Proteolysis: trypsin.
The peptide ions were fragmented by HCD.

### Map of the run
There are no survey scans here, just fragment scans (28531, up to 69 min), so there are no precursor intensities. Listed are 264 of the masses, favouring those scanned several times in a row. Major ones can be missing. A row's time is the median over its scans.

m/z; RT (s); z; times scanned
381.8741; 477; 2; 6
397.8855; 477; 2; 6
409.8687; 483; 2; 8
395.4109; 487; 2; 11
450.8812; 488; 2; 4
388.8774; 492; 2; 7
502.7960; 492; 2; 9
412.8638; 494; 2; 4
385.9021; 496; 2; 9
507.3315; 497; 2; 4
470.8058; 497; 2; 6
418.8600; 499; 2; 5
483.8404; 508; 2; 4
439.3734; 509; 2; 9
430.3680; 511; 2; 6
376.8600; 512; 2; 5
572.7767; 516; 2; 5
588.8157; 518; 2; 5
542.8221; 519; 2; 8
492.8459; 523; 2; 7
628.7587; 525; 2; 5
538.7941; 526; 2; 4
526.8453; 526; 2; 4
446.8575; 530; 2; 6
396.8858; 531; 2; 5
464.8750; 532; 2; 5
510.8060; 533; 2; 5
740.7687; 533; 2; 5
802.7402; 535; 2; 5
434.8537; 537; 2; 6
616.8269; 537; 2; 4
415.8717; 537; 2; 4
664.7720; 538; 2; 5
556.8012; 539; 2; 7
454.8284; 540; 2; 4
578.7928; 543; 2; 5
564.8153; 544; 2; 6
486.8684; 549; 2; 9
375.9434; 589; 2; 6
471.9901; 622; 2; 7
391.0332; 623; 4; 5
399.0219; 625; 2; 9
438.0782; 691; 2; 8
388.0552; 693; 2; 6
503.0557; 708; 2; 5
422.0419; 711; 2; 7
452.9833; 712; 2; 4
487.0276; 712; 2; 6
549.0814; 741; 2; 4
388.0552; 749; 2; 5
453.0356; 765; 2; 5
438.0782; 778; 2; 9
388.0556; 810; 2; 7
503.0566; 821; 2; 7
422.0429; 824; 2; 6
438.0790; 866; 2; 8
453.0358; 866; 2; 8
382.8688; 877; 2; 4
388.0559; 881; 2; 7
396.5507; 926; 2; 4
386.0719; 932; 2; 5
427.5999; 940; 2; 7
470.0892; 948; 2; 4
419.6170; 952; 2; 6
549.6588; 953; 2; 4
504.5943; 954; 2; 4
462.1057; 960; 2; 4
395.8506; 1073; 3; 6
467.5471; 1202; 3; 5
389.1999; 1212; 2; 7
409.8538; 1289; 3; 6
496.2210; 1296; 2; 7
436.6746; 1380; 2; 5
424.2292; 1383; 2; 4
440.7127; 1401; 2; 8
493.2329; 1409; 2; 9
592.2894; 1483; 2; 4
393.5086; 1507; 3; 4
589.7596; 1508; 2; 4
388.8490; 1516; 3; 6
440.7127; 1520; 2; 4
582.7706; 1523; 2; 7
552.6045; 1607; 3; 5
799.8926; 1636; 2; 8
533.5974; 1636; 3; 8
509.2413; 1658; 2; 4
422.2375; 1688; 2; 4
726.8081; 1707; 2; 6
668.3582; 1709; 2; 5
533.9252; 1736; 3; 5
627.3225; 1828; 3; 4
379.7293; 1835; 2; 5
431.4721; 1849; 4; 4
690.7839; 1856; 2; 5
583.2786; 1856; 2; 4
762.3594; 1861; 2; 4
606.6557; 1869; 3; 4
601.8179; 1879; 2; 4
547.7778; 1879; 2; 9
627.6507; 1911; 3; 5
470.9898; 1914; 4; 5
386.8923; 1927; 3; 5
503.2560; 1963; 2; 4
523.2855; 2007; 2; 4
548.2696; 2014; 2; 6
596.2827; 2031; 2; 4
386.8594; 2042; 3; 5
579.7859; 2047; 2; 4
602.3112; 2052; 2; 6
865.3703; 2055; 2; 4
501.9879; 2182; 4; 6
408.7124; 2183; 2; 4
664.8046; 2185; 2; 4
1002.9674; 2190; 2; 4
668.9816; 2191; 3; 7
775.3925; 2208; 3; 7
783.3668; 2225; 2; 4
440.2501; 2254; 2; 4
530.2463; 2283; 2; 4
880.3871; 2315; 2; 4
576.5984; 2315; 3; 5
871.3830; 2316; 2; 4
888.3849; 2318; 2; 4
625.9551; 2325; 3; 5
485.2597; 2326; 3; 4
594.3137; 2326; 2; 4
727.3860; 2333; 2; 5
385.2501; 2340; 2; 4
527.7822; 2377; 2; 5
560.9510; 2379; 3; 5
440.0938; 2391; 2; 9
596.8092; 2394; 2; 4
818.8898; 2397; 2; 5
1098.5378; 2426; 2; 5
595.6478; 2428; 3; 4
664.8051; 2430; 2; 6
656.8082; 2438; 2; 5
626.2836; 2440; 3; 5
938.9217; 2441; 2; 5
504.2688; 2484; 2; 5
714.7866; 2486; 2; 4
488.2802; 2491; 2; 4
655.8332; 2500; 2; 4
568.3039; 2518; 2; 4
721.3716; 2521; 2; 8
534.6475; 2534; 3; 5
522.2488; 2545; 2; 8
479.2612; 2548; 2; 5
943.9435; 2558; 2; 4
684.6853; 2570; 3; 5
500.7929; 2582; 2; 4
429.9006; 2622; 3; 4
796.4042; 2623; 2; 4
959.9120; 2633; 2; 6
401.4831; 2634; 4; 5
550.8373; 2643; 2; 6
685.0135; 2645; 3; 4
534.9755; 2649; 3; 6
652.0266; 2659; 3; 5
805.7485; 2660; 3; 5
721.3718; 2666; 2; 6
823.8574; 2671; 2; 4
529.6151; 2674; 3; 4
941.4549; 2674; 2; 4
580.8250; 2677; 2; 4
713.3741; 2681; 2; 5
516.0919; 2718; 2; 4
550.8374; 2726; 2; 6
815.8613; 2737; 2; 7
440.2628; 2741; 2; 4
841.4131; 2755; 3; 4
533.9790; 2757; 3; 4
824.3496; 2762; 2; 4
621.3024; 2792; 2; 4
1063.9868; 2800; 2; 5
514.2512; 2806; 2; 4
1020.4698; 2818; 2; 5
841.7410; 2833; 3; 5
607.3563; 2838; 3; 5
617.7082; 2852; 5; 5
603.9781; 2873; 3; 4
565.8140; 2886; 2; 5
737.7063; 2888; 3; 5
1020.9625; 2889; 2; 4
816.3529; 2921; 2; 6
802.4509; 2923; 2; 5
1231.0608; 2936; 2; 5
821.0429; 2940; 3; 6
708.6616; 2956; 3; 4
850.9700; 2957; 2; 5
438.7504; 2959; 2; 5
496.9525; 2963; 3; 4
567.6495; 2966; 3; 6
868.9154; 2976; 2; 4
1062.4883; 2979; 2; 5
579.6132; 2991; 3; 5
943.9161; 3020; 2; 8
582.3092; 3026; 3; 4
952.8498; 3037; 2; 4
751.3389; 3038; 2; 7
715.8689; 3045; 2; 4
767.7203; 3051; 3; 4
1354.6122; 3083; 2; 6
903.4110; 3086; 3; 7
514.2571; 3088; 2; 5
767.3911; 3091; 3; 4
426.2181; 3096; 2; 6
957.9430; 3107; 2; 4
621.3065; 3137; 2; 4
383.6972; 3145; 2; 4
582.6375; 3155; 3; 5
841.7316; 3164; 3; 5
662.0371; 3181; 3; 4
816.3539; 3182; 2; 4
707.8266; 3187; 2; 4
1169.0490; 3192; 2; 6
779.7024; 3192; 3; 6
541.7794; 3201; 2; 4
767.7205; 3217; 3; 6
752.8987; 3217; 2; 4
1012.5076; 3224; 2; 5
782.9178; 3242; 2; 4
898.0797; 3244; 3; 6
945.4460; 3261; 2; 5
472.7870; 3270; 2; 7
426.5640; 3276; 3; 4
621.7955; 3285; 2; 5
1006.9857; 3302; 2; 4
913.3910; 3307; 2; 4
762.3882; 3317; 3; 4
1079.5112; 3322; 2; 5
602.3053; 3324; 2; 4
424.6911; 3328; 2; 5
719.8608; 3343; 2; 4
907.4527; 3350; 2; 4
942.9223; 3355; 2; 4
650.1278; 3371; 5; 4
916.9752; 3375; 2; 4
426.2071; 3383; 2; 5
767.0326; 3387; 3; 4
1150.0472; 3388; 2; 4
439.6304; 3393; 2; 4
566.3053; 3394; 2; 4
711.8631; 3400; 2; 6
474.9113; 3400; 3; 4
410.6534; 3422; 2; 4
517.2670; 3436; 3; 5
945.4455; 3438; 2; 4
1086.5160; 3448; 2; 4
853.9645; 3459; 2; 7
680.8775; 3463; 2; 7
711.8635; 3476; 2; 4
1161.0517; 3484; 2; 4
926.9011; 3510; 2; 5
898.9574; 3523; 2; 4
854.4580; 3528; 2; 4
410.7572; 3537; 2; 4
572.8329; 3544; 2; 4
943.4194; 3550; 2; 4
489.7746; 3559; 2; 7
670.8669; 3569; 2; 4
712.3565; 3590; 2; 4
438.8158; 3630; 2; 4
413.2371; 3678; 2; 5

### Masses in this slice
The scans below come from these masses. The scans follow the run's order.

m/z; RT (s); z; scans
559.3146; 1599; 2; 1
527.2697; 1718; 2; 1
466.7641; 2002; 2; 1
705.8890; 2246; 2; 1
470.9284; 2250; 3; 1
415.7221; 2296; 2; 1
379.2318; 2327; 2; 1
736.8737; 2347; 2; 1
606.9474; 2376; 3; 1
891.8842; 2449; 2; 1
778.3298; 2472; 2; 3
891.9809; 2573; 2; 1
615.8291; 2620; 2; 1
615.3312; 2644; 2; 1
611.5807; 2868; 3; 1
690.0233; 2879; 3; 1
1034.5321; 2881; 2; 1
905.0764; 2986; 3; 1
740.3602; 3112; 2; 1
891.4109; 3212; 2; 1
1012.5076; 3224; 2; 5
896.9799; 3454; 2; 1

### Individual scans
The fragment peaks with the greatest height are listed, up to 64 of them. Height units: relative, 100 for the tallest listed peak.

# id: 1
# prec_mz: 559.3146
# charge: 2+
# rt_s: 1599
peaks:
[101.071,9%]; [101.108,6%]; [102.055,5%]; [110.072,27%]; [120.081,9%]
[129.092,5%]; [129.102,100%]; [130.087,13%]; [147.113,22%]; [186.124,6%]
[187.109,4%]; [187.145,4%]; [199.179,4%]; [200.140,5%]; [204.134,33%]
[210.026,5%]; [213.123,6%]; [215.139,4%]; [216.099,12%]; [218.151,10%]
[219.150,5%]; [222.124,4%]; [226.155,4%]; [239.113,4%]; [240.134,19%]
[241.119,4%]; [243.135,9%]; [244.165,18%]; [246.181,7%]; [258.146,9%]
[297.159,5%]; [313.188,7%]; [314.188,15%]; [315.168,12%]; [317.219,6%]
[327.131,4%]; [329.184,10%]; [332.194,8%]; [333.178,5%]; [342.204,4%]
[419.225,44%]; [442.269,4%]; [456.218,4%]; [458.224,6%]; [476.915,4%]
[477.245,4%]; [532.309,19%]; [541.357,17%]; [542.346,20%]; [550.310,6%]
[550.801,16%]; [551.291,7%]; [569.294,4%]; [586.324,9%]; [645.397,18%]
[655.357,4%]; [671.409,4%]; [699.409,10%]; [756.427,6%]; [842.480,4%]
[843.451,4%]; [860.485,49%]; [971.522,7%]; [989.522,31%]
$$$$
Annotation: immonium Q (101.07), a1 (101.11), immonium E (102.06), y1-H2O (129.10), y1-NH3 (130.09), y1 (147.11), y2-H2O (186.12), y2-NH3 (187.11), y2 (204.13), int(SQ) (216.10), b2-H2O (240.13), b2-NH3 (241.12), b2 (258.15), y3-NH3 (315.17), int(SQL) (329.18), y3 (332.19), y4 (419.23), int(SQLI) (442.27), int(ESQL) (458.22), y5 (532.31), precursor-H2O 2+ (550.31), precursor-NH3 2+ (550.80), b5-NH3 (569.29), b5 (586.32), y6 (645.40), a6 (671.41), b6 (699.41), y7-NH3 (756.43), y8-H2O (842.48), y8-NH3 (843.45), y8 (860.49), b9 (971.52), y9 (989.52)
Best hit: KESQLISQGK
Confidence: 0.99

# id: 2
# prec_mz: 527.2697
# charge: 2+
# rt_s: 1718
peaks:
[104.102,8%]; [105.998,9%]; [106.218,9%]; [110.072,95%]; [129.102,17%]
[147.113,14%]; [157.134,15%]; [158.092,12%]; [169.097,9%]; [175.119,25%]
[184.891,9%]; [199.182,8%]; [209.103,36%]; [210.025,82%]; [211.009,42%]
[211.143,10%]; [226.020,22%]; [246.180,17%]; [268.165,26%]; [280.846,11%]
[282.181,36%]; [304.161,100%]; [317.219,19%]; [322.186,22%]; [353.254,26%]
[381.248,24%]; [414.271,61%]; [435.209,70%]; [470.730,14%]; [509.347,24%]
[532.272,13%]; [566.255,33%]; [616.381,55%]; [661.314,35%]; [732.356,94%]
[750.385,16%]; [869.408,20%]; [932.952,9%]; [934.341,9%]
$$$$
Annotation: immonium H (110.07), a2 (157.13), y1-NH3 (158.09), y1 (175.12), int(AH) (209.10), y2 (304.16), b3 (322.19), y7 2+ (435.21), y8 2+ (470.73), y4 (532.27), y5 (661.31), y6 (732.36), b7 (750.39), y7 (869.41)
Best hit: LAHAELDER
Confidence: 0.99

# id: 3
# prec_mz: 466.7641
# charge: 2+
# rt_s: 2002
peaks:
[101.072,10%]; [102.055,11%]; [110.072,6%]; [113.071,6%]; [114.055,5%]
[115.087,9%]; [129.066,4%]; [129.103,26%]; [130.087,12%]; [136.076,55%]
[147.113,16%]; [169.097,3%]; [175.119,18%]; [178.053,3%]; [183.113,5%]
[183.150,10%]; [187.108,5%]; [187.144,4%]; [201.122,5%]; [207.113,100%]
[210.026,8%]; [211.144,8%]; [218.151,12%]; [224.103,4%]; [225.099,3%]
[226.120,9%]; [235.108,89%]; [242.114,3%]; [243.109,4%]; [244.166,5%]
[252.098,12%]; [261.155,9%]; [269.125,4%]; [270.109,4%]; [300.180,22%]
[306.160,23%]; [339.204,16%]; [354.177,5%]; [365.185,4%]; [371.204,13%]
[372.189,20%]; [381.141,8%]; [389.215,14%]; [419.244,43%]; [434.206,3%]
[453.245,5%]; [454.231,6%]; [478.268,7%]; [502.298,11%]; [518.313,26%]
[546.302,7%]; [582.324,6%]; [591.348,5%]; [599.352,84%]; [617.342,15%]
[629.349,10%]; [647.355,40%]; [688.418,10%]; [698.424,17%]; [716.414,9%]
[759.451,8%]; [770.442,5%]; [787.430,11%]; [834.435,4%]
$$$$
Annotation: immonium Q (101.07), y1-H2O (129.10), y1-NH3 (130.09), immonium Y (136.08), y1 (147.11), int(PI-CO) (183.15), a2 (207.11), int(PI) (211.14), b2 (235.11), int(QN) (243.11), y2 (261.16), y5 2+ (300.18), int(PIQ) (339.20), y3-H2O (371.20), y3-NH3 (372.19), y3 (389.22), int(PIQN) (453.25), y4 (502.30), y5-NH3 (582.32), y5 (599.35), y6 (698.42)
Best hit: AYVPIQNK
Confidence: 0.99

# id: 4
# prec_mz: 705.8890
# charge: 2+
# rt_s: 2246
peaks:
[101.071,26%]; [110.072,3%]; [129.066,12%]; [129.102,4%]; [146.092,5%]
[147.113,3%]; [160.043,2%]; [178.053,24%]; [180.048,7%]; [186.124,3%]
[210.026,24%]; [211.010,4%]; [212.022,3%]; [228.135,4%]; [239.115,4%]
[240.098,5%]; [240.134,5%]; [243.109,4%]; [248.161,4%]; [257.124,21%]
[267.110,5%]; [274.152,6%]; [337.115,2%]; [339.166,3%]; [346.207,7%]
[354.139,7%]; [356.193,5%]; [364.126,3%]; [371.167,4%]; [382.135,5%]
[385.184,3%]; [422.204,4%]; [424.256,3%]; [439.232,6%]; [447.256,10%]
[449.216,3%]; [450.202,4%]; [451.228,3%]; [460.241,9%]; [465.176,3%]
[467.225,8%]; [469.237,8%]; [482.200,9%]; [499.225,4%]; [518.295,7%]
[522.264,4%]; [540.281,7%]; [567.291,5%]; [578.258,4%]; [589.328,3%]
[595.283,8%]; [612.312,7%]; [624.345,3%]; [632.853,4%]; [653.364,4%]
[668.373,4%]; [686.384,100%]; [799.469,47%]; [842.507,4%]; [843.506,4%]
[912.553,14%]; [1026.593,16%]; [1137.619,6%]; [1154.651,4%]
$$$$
Annotation: a2 (101.07), b2 (129.07), y1-H2O (129.10), y1 (147.11), int(NI) (228.14), b3-H2O (239.12), b3-NH3 (240.10), int(PAA) (240.13), int(QN) (243.11), b3 (257.12), y4 (346.21), int(QNI) (356.19), int(QQN) (371.17), b4 (385.18), y5 (447.26), b5-NH3 (482.20), b5 (499.23), y6 (518.30), y7 (589.33), b6-NH3 (595.28), b6 (612.31), y13-H2O 2+ (632.85), y8-H2O (668.37), y8 (686.38), y9 (799.47), y10 (912.55), y11 (1026.59), y12-NH3 (1137.62), y12 (1154.65)
Best hit: GAQQNIIPAATGAAK
Confidence: 0.99

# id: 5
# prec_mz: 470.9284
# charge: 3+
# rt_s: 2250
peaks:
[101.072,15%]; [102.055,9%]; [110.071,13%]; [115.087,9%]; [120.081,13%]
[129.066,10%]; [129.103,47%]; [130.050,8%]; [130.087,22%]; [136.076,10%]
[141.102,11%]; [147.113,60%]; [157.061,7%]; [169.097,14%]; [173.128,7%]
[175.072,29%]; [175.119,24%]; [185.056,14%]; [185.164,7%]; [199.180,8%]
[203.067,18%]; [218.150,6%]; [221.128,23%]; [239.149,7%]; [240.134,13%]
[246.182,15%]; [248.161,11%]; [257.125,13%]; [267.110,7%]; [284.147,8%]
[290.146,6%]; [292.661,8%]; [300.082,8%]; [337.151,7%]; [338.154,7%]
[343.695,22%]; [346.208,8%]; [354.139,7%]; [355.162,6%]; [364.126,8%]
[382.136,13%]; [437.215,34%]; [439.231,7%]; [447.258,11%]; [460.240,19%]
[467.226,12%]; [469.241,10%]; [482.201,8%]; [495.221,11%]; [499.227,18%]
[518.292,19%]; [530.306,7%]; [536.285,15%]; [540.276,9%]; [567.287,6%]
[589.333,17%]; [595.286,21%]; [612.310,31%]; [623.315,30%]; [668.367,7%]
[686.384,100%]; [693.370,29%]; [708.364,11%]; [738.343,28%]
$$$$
The same neutral mass as scan 4, at another charge and at about the same time. The peaks in common include that scan's b5, b6, y1, y4, y5, y6, y7 and y8.
Annotation: a2 (101.07), b2 (129.07), y1-H2O (129.10), y1-NH3 (130.09), y1 (147.11), y2 (218.15), int(PAA) (240.13), b3 (257.13), y8 2+ (343.70), y4 (346.21), y5 (447.26), int(PAATGA) (469.24), b5-NH3 (482.20), b5 (499.23), y6 (518.29), y7 (589.33), b6-NH3 (595.29), b6 (612.31), y8-H2O (668.37), y8 (686.38), b7-NH3 (708.36)
Best hit: GAQQNIIPAATGAAK
Confidence: 0.99
Probably co-isolated: DSDSVFDR [z=2] - y1 (175.12), b2 (203.07), y2 (290.15), y3 (437.22), y4 (536.29), y5 (623.32), y6 (738.34)

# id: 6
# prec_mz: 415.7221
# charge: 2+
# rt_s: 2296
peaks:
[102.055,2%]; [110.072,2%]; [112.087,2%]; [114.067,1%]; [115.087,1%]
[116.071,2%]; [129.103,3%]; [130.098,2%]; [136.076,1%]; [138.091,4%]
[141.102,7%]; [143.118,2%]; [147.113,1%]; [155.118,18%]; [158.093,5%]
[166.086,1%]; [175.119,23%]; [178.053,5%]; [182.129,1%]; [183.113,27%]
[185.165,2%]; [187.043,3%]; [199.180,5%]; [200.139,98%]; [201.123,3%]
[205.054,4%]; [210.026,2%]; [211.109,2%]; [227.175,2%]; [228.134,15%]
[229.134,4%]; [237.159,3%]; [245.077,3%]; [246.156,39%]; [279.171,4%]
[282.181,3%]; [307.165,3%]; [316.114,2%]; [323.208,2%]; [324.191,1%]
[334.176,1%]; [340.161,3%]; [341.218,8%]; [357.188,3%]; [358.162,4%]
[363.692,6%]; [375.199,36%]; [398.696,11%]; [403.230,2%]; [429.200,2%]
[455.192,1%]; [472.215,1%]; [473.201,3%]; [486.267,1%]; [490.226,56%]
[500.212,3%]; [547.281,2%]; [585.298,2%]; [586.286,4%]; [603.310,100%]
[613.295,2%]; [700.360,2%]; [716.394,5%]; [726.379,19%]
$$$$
Annotation: immonium E (102.06), immonium R-NH3 (112.09), y1-NH3 (158.09), y1 (175.12), int(LL-CO) (199.18), a2 (200.14), b2-NH3 (211.11), int(LL) (227.18), b2 (228.13), int(DE) (245.08), y2 (246.16), int(DEA) (316.11), b3-H2O (323.21), b3-NH3 (324.19), b3 (341.22), y3-H2O (357.19), int(LDE) (358.16), y3 (375.20), int(LDEA) (429.20), y4-H2O (472.22), y4-NH3 (473.20), y4 (490.23), y5-NH3 (586.29), y5 (603.31), y6 (716.39)
Best hit: NLLDEAR
Confidence: 0.70
Next best: QVLDEAR [0.25]
The evidence is split between these peptides.

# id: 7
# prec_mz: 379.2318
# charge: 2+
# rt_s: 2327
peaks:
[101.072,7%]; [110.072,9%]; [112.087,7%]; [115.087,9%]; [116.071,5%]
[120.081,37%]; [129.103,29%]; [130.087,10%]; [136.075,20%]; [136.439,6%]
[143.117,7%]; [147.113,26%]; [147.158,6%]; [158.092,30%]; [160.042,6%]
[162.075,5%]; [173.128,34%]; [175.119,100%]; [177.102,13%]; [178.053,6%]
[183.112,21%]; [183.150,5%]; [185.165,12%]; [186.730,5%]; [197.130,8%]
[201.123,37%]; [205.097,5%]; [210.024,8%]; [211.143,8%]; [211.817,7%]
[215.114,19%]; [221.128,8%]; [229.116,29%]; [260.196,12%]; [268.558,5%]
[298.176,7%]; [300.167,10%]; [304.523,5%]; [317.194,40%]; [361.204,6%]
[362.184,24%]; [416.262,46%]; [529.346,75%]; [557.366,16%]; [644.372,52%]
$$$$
Annotation: immonium R-NH3 (112.09), y1-NH3 (158.09), y1 (175.12), a2 (201.12), b2 (229.12), y3-NH3 (300.17), y3 (317.19), y4 (416.26), y5 (529.35), y6 (644.37)
Best hit: LDLVAAR
Confidence: 0.90

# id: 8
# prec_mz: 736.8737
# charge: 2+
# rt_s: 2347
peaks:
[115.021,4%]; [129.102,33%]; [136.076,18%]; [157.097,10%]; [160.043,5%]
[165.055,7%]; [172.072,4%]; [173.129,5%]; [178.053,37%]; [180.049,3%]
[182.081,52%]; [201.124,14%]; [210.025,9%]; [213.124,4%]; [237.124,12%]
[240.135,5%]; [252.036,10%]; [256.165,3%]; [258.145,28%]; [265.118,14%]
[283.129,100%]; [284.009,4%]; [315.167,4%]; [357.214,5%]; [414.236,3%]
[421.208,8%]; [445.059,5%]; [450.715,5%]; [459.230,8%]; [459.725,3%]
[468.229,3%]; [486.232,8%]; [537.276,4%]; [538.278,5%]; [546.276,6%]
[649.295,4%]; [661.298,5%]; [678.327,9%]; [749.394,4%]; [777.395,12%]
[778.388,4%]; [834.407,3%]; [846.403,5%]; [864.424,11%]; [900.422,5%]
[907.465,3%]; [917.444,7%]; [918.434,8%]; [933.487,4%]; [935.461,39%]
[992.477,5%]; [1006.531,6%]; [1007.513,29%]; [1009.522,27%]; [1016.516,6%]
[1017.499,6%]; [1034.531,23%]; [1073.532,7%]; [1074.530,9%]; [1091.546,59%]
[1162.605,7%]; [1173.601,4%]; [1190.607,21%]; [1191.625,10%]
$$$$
Annotation: int(VG-CO) (129.10), immonium Y (136.08), int(VG) (157.10), int(GN) (172.07), int(VT-CO) (173.13), y1 (182.08), int(VT) (201.12), int(VSA-H2O) (240.14), int(VGV) (256.17), int(VSA) (258.15), y2-H2O (265.12), y2 (283.13), int(SAVG) (315.17), int(VSAV) (357.21), y4-H2O (421.21), b9-H2O 2+ (459.23), b9-NH3 2+ (459.73), b9 2+ (468.23), b11-H2O 2+ (537.28), y5 (538.28), b11 2+ (546.28), b6-NH3 (661.30), b6 (678.33), a7 (749.39), b7 (777.40), b8-H2O (846.40), b8 (864.42), a9 (907.47), b9-H2O (917.44), b9-NH3 (918.43), b9 (935.46), a10 (1006.53), b10-H2O (1016.52), b10-NH3 (1017.50), b10 (1034.53), b11-H2O (1073.53), b11-NH3 (1074.53), b11 (1091.55), b12-NH3 (1173.60), b12 (1190.61)
Best hit: KYSQGNVSAVGVTY
Confidence: 0.99

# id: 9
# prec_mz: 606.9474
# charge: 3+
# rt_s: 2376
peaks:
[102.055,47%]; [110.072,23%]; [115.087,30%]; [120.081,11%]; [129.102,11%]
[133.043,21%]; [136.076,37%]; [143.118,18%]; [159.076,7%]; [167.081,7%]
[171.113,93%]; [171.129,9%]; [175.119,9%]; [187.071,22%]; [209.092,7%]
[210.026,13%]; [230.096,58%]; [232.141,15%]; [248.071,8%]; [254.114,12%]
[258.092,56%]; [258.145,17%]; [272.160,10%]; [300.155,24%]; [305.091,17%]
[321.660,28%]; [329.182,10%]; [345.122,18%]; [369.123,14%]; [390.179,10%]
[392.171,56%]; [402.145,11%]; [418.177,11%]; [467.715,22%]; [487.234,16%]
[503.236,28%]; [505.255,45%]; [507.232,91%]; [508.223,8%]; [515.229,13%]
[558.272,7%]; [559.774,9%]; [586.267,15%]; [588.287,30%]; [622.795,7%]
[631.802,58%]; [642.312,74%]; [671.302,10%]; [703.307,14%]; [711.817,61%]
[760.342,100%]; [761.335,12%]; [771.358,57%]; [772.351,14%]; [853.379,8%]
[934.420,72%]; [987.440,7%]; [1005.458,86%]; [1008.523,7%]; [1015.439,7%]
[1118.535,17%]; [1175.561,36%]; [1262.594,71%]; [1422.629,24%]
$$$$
Annotation: no ion series assigned
Best hit: unknown

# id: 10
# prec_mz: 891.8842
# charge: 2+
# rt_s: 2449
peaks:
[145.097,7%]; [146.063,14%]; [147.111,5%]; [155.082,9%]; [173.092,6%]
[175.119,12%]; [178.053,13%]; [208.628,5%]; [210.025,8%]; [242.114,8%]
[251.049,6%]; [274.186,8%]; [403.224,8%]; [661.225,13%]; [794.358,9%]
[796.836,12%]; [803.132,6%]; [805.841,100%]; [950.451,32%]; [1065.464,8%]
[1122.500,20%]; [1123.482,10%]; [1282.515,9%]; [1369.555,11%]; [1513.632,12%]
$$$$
Annotation: a2 (145.10), b2-H2O (155.08), b2 (173.09), y1 (175.12), int(PGS) (242.11), y2 (274.19), y3 (403.22), y6 (794.36), y15-H2O 2+ (796.84), y15 2+ (805.84), y8 (950.45), y9 (1065.46), y10 (1122.50), y11 (1282.52), y12 (1369.56), y14 (1513.63)
Best hit: ATPGSSC[Carbamidomethyl]GDGVEFDEVR
Confidence: 0.99

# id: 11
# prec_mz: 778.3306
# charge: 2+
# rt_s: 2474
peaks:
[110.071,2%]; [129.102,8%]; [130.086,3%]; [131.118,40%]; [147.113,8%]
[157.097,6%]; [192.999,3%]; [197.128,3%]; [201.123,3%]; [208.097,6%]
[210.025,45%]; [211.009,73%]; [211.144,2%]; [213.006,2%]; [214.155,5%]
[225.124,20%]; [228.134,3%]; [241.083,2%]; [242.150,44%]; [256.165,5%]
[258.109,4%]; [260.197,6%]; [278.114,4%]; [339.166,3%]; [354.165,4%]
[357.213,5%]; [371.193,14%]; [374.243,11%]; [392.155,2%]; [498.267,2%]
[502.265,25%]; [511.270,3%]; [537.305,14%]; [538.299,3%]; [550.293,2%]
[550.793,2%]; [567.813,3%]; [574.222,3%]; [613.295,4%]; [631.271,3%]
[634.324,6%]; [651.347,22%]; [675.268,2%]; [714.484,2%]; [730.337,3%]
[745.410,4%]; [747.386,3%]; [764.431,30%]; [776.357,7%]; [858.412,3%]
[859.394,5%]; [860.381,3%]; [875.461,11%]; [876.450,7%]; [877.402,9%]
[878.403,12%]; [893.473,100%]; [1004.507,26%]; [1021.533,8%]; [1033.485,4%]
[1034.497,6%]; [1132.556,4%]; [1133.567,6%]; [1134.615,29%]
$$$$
Annotation: no ion series assigned
Best hit: not identified

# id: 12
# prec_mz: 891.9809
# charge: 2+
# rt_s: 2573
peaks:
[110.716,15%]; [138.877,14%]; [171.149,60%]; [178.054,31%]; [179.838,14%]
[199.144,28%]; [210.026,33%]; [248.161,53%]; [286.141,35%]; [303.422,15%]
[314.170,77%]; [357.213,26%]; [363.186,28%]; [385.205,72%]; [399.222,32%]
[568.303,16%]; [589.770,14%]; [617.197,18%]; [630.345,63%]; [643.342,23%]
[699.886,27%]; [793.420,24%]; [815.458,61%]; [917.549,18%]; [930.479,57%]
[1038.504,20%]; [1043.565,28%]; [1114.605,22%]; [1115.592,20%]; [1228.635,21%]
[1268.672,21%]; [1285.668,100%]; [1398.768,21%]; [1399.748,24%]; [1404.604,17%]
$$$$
Annotation: a2 (171.15), b2 (199.14), y2 (248.16), int(VDA) (286.14), b3 (314.17), a4 (357.21), y3 (363.19), b4 (385.21), int(VDAL) (399.22), b12-H2O 2+ (568.30), y6 (630.35), y13 2+ (643.34), y14 2+ (699.89), y8 (815.46), y9 (930.48), y10 (1043.57), y11 (1114.61), y12 (1228.64), y13-NH3 (1268.67), y13 (1285.67), y14 (1398.77)
Best hit: VVDALGNAIDGKGPIDTK
Confidence: 0.99

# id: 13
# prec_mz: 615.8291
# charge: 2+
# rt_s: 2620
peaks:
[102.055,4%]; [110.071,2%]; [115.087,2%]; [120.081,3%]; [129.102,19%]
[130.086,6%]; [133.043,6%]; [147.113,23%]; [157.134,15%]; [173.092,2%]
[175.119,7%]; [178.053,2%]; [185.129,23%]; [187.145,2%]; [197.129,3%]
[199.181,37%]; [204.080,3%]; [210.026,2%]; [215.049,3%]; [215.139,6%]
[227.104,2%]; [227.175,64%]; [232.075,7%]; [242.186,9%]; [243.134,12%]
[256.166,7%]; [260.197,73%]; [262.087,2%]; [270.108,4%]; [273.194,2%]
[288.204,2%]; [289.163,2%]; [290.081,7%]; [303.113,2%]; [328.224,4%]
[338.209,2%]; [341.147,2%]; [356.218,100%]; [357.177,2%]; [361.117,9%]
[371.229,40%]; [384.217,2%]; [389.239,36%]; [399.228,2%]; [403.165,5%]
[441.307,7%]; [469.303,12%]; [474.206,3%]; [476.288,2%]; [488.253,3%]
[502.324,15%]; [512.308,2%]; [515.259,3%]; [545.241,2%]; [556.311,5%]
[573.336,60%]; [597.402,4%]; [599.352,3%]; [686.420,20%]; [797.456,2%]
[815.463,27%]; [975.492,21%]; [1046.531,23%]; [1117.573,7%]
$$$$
Annotation: immonium E (102.06), immonium C(cam) (133.04), a2 (157.13), y1 (175.12), b2 (185.13), b3 (256.17), y2 (288.20), int(AAC[Carbamidomethyl]) (303.11), int(AC[Carbamidomethyl]E) (361.12), y7-H2O 2+ (399.23), int(C[Carbamidomethyl]EL) (403.17), int(AC[Carbamidomethyl]EL) (474.21), y4 (476.29), y8 2+ (488.25), y9-NH3 2+ (515.26), b5 (545.24), y5-NH3 (556.31), y5 (573.34), y6 (686.42), y7-H2O (797.46), y7 (815.46), y8 (975.49), y9 (1046.53), y10 (1117.57)
Best hit: LAAC[Carbamidomethyl]ELPTSLR
Confidence: 0.99

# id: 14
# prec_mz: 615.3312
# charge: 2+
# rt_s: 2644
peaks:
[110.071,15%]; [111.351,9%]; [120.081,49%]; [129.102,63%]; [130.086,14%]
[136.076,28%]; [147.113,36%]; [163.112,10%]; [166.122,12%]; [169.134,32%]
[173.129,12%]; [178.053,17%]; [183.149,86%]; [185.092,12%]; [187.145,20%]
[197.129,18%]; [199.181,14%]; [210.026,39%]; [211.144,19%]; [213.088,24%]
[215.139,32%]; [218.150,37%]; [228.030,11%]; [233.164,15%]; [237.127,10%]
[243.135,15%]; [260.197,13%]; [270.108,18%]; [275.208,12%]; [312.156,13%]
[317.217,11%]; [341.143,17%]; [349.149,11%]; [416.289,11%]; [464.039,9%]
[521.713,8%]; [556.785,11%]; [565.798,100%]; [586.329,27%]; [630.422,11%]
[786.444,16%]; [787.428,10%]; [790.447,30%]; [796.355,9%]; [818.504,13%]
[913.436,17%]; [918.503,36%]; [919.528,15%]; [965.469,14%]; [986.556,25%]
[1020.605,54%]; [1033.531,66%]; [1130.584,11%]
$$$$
Annotation: y1-H2O (129.10), y1-NH3 (130.09), y1 (147.11), a2 (169.13), b2 (197.13), y2 (218.15), int(PDG) (270.11), b3 (312.16), y3 (317.22), int(PDGA) (341.14), y11-H2O 2+ (556.79), y11 2+ (565.80), y6 (630.42), y7 (790.45), b9 (913.44), y9 (918.50), y10 (1033.53), y11 (1130.58)
Best hit: VPDGAC[Carbamidomethyl]LSLVAK
Confidence: 0.99

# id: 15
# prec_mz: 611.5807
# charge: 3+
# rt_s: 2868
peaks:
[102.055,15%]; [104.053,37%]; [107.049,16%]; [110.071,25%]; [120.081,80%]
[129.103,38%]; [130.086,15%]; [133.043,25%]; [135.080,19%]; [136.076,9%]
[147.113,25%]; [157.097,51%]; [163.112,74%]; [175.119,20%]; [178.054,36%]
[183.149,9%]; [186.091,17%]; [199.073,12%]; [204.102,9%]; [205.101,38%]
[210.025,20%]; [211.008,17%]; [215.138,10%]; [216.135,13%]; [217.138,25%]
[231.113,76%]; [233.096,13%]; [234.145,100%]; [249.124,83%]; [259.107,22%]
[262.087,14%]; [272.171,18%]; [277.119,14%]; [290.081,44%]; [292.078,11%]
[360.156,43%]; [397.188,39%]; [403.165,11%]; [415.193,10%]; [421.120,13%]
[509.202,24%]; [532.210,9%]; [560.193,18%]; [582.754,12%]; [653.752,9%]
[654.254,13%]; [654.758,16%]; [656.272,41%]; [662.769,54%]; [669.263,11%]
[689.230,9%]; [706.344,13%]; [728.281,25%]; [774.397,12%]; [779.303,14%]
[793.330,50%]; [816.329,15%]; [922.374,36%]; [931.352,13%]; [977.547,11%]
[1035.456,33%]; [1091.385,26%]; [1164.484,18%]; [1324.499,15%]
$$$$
Annotation: a1 (102.06), immonium M (104.05), immonium H (110.07), immonium F (120.08), y1-H2O (129.10), y1-NH3 (130.09), immonium C(cam) (133.04), y1 (147.11), int(TM-CO) (205.10), y2-H2O (216.14), int(TM) (233.10), y2 (234.15), a2 (249.12), b2-H2O (259.11), int(C[Carbamidomethyl]E-CO) (262.09), b2 (277.12), int(C[Carbamidomethyl]E) (290.08), int(MC[Carbamidomethyl]) (292.08), b3-H2O (360.16), int(C[Carbamidomethyl]EI) (403.17), int(MC[Carbamidomethyl]E) (421.12), b4 (509.20), int(C[Carbamidomethyl]EIE) (532.21), int(HFC[Carbamidomethyl]D) (560.19), y9 2+ (582.75), y10-NH3 2+ (654.25), y10-NH3 2+ iso1 (654.76), y5 (656.27), b10 2+ (662.77), y11 2+ (728.28), y6 (793.33), y7 (922.37), y8 (1035.46), y9 (1164.48)
Best hit: EFTMC[Carbamidomethyl]EIEHFC[Carbamidomethyl]DSK
Confidence: 0.99

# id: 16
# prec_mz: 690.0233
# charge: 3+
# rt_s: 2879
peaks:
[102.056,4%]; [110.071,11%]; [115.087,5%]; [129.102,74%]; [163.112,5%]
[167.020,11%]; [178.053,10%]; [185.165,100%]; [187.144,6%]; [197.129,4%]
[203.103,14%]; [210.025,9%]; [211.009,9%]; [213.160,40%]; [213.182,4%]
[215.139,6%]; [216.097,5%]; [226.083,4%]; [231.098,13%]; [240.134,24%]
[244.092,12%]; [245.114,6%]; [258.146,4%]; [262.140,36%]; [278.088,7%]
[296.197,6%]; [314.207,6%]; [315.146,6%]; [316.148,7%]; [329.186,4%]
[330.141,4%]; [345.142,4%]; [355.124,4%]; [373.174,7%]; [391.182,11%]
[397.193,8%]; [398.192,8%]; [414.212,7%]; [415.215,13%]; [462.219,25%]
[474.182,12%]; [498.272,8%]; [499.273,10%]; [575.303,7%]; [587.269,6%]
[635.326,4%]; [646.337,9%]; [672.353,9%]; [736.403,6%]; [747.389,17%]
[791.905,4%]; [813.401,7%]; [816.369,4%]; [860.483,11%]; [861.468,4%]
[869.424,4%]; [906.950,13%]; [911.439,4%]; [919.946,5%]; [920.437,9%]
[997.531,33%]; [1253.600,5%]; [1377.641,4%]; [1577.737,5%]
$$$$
Annotation: immonium E (102.06), immonium H (110.07), a2 (185.17), int(LT-CO) (187.14), int(LT-H2O) (197.13), int(TE-CO) (203.10), b2 (213.16), int(LT) (215.14), int(EN-CO) (216.10), int(EN-H2O) (226.08), int(TE) (231.10), int(EK-H2O) (240.13), int(EN) (244.09), y2-NH3 (245.11), int(EK) (258.15), y2 (262.14), b3-H2O (296.20), b3 (314.21), int(TEN) (345.14), y3-H2O (373.17), y3 (391.18), y4 (462.22), int(TENE) (474.18), y9 2+ (499.27), y5 (575.30), y11 2+ (635.33), y6 (646.34), y7 (747.39), y15-NH3 2+ (869.42), y16-NH3 2+ (919.95), y9 (997.53)
Best hit: VLTENEIDR[Deamidated]HLTAIAEKD
Confidence: 0.90

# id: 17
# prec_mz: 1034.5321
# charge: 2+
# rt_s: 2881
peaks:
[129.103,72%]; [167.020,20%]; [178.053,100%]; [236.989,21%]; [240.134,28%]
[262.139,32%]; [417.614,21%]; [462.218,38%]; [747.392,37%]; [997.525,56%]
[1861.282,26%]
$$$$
Same neutral mass as scan 16, at another charge and at about the same time. A modification may sit on another residue here, which would move the fragments between the two sites. The peaks in common include scan 16's y2, y4, y7 and y9.
Annotation: y2 (262.14), y4 (462.22), y7 (747.39), y9 (997.53)
Best hit: VLTEN[Deamidated]EIDRHLTAIAEKD
Confidence: 0.60

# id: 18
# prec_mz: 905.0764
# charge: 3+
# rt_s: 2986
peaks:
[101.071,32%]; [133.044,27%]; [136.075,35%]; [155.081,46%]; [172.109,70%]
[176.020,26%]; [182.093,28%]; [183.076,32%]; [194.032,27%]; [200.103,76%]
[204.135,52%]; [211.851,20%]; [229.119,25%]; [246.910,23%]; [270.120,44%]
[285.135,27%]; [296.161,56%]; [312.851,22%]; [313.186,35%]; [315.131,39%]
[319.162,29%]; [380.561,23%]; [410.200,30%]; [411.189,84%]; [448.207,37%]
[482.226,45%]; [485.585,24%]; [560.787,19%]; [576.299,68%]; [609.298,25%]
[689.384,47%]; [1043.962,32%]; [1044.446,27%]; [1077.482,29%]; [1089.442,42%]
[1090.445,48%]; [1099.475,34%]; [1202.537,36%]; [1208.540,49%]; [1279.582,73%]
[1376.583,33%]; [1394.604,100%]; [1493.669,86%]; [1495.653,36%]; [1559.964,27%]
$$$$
Annotation: a1 (101.07), immonium C(cam) (133.04), immonium Y (136.08), a2 (172.11), b2-H2O (182.09), b2-NH3 (183.08), b2 (200.10), y2 (204.14), int(LD) (229.12), b3-NH3 (296.16), b3 (313.19), int(DAQ) (315.13), y3 (319.16), b4-H2O (410.20), b4-NH3 (411.19), y4 (448.21), b5-NH3 (482.23), y5 (576.30), b6-H2O (609.30), y6 (689.38), y18 2+ (1043.96), b10-H2O (1089.44), b10-NH3 (1090.45), y19-NH3 2+ (1099.48), b11-H2O (1202.54), y10 (1208.54), y11 (1279.58), y12-H2O (1376.58), y12 (1394.60), y13 (1493.67)
Best hit: QALDAQDYDSIVDAC[Carbamidomethyl]TEEIKEDGK
Confidence: 0.99

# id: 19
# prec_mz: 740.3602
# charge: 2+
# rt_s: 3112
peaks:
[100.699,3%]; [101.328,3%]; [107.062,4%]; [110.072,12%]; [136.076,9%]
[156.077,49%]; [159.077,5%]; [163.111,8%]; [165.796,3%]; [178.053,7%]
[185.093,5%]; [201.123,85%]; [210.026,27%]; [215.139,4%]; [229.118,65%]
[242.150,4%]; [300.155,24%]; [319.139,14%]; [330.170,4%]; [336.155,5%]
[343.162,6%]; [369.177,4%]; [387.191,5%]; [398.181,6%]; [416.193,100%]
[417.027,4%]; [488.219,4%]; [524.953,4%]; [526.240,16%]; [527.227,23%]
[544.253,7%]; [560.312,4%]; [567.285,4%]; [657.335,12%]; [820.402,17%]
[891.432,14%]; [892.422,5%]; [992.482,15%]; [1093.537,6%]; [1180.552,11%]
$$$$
Annotation: immonium H (110.07), immonium Y (136.08), y1 (156.08), int(AS) (159.08), a2 (201.12), b2 (229.12), int(LQ) (242.15), b3 (300.16), y2 (319.14), int(TAY) (336.16), b4-H2O (369.18), b4 (387.19), y3-H2O (398.18), y3 (416.19), y4-H2O (526.24), y4-NH3 (527.23), y4 (544.25), y5 (657.34), y6 (820.40), y7 (891.43), y8 (992.48), y9 (1093.54), y10 (1180.55)
Best hit: DLASTTAYLQPYH
Confidence: 0.99

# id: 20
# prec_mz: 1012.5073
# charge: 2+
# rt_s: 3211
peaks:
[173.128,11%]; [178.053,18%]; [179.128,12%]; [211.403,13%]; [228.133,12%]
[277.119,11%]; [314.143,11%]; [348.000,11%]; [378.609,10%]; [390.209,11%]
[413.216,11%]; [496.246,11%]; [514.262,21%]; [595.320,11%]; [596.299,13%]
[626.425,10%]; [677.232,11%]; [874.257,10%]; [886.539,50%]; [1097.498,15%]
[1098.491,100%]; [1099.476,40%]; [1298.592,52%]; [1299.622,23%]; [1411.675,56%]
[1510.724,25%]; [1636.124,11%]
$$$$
Annotation: a2 (173.13), int(VQ) (228.13), int(QNA) (314.14), y3 (390.21), b5-H2O (496.25), b5 (514.26), b6-H2O (595.32), b6-NH3 (596.30), y9 (1098.49), y11 (1298.59), y12 (1411.68), y13 (1510.72)
Best hit: TVQNAVITVPAYFN[Deamidated]DSQR
Confidence: 0.75

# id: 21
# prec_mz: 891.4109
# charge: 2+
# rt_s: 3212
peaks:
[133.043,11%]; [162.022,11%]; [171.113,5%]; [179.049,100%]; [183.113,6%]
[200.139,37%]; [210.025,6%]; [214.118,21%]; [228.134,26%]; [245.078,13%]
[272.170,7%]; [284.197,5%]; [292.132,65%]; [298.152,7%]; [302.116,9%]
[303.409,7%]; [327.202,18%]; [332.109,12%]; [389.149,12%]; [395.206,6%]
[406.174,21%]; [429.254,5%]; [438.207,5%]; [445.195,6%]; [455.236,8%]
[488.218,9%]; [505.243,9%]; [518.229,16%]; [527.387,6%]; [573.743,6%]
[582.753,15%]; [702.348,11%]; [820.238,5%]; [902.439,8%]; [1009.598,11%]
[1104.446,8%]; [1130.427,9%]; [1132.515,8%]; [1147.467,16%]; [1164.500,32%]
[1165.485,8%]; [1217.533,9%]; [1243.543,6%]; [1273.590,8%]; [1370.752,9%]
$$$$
Annotation: no ion series assigned
Best hit: no confident match

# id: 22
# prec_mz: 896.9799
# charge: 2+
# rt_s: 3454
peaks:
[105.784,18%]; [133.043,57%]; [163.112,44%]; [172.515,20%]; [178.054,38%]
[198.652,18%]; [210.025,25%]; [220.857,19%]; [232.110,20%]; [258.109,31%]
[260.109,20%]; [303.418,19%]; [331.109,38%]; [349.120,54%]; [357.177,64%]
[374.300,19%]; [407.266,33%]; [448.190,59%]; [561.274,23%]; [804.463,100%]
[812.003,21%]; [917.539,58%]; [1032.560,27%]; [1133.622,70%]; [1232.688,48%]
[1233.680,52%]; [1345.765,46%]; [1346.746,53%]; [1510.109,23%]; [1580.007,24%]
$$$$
Annotation: immonium C(cam) (133.04), int(C[Carbamidomethyl]V-CO) (232.11), int(C[Carbamidomethyl]V) (260.11), b3-H2O (331.11), b3 (349.12), y3 (407.27), b4 (448.19), b5 (561.27), y7 (804.46), y8 (917.54), y9 (1032.56), y10 (1133.62), y11 (1232.69), y12 (1345.77)
Best hit: STC[Carbamidomethyl]VIVTDLPSNVFLK
Confidence: 0.99

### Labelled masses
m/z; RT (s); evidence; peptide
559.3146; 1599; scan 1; KESQLISQGK
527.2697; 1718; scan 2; LAHAELDER
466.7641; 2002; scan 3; AYVPIQNK
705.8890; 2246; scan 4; GAQQNIIPAATGAAK
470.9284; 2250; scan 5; GAQQNIIPAATGAAK
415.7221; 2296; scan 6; NLLDEAR (uncertain)
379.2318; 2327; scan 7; LDLVAAR
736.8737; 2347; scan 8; KYSQGNVSAVGVTY
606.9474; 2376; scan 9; no label
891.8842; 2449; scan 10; ATPGSSC[Carbamidomethyl]GDGVEFDEVR
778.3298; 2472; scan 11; no label
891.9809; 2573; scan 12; VVDALGNAIDGKGPIDTK
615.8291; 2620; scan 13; LAAC[Carbamidomethyl]ELPTSLR
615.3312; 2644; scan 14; VPDGAC[Carbamidomethyl]LSLVAK
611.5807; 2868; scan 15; EFTMC[Carbamidomethyl]EIEHFC[Carbamidomethyl]DSK
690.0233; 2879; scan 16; VLTENEIDR[Deamidated]HLTAIAEKD
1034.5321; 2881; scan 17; VLTEN[Deamidated]EIDRHLTAIAEKD (uncertain)
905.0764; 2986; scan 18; QALDAQDYDSIVDAC[Carbamidomethyl]TEEIKEDGK
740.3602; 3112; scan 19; DLASTTAYLQPYH
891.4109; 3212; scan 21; no label
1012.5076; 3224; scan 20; TVQNAVITVPAYFN[Deamidated]DSQR (uncertain)
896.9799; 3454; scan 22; STC[Carbamidomethyl]VIVTDLPSNVFLK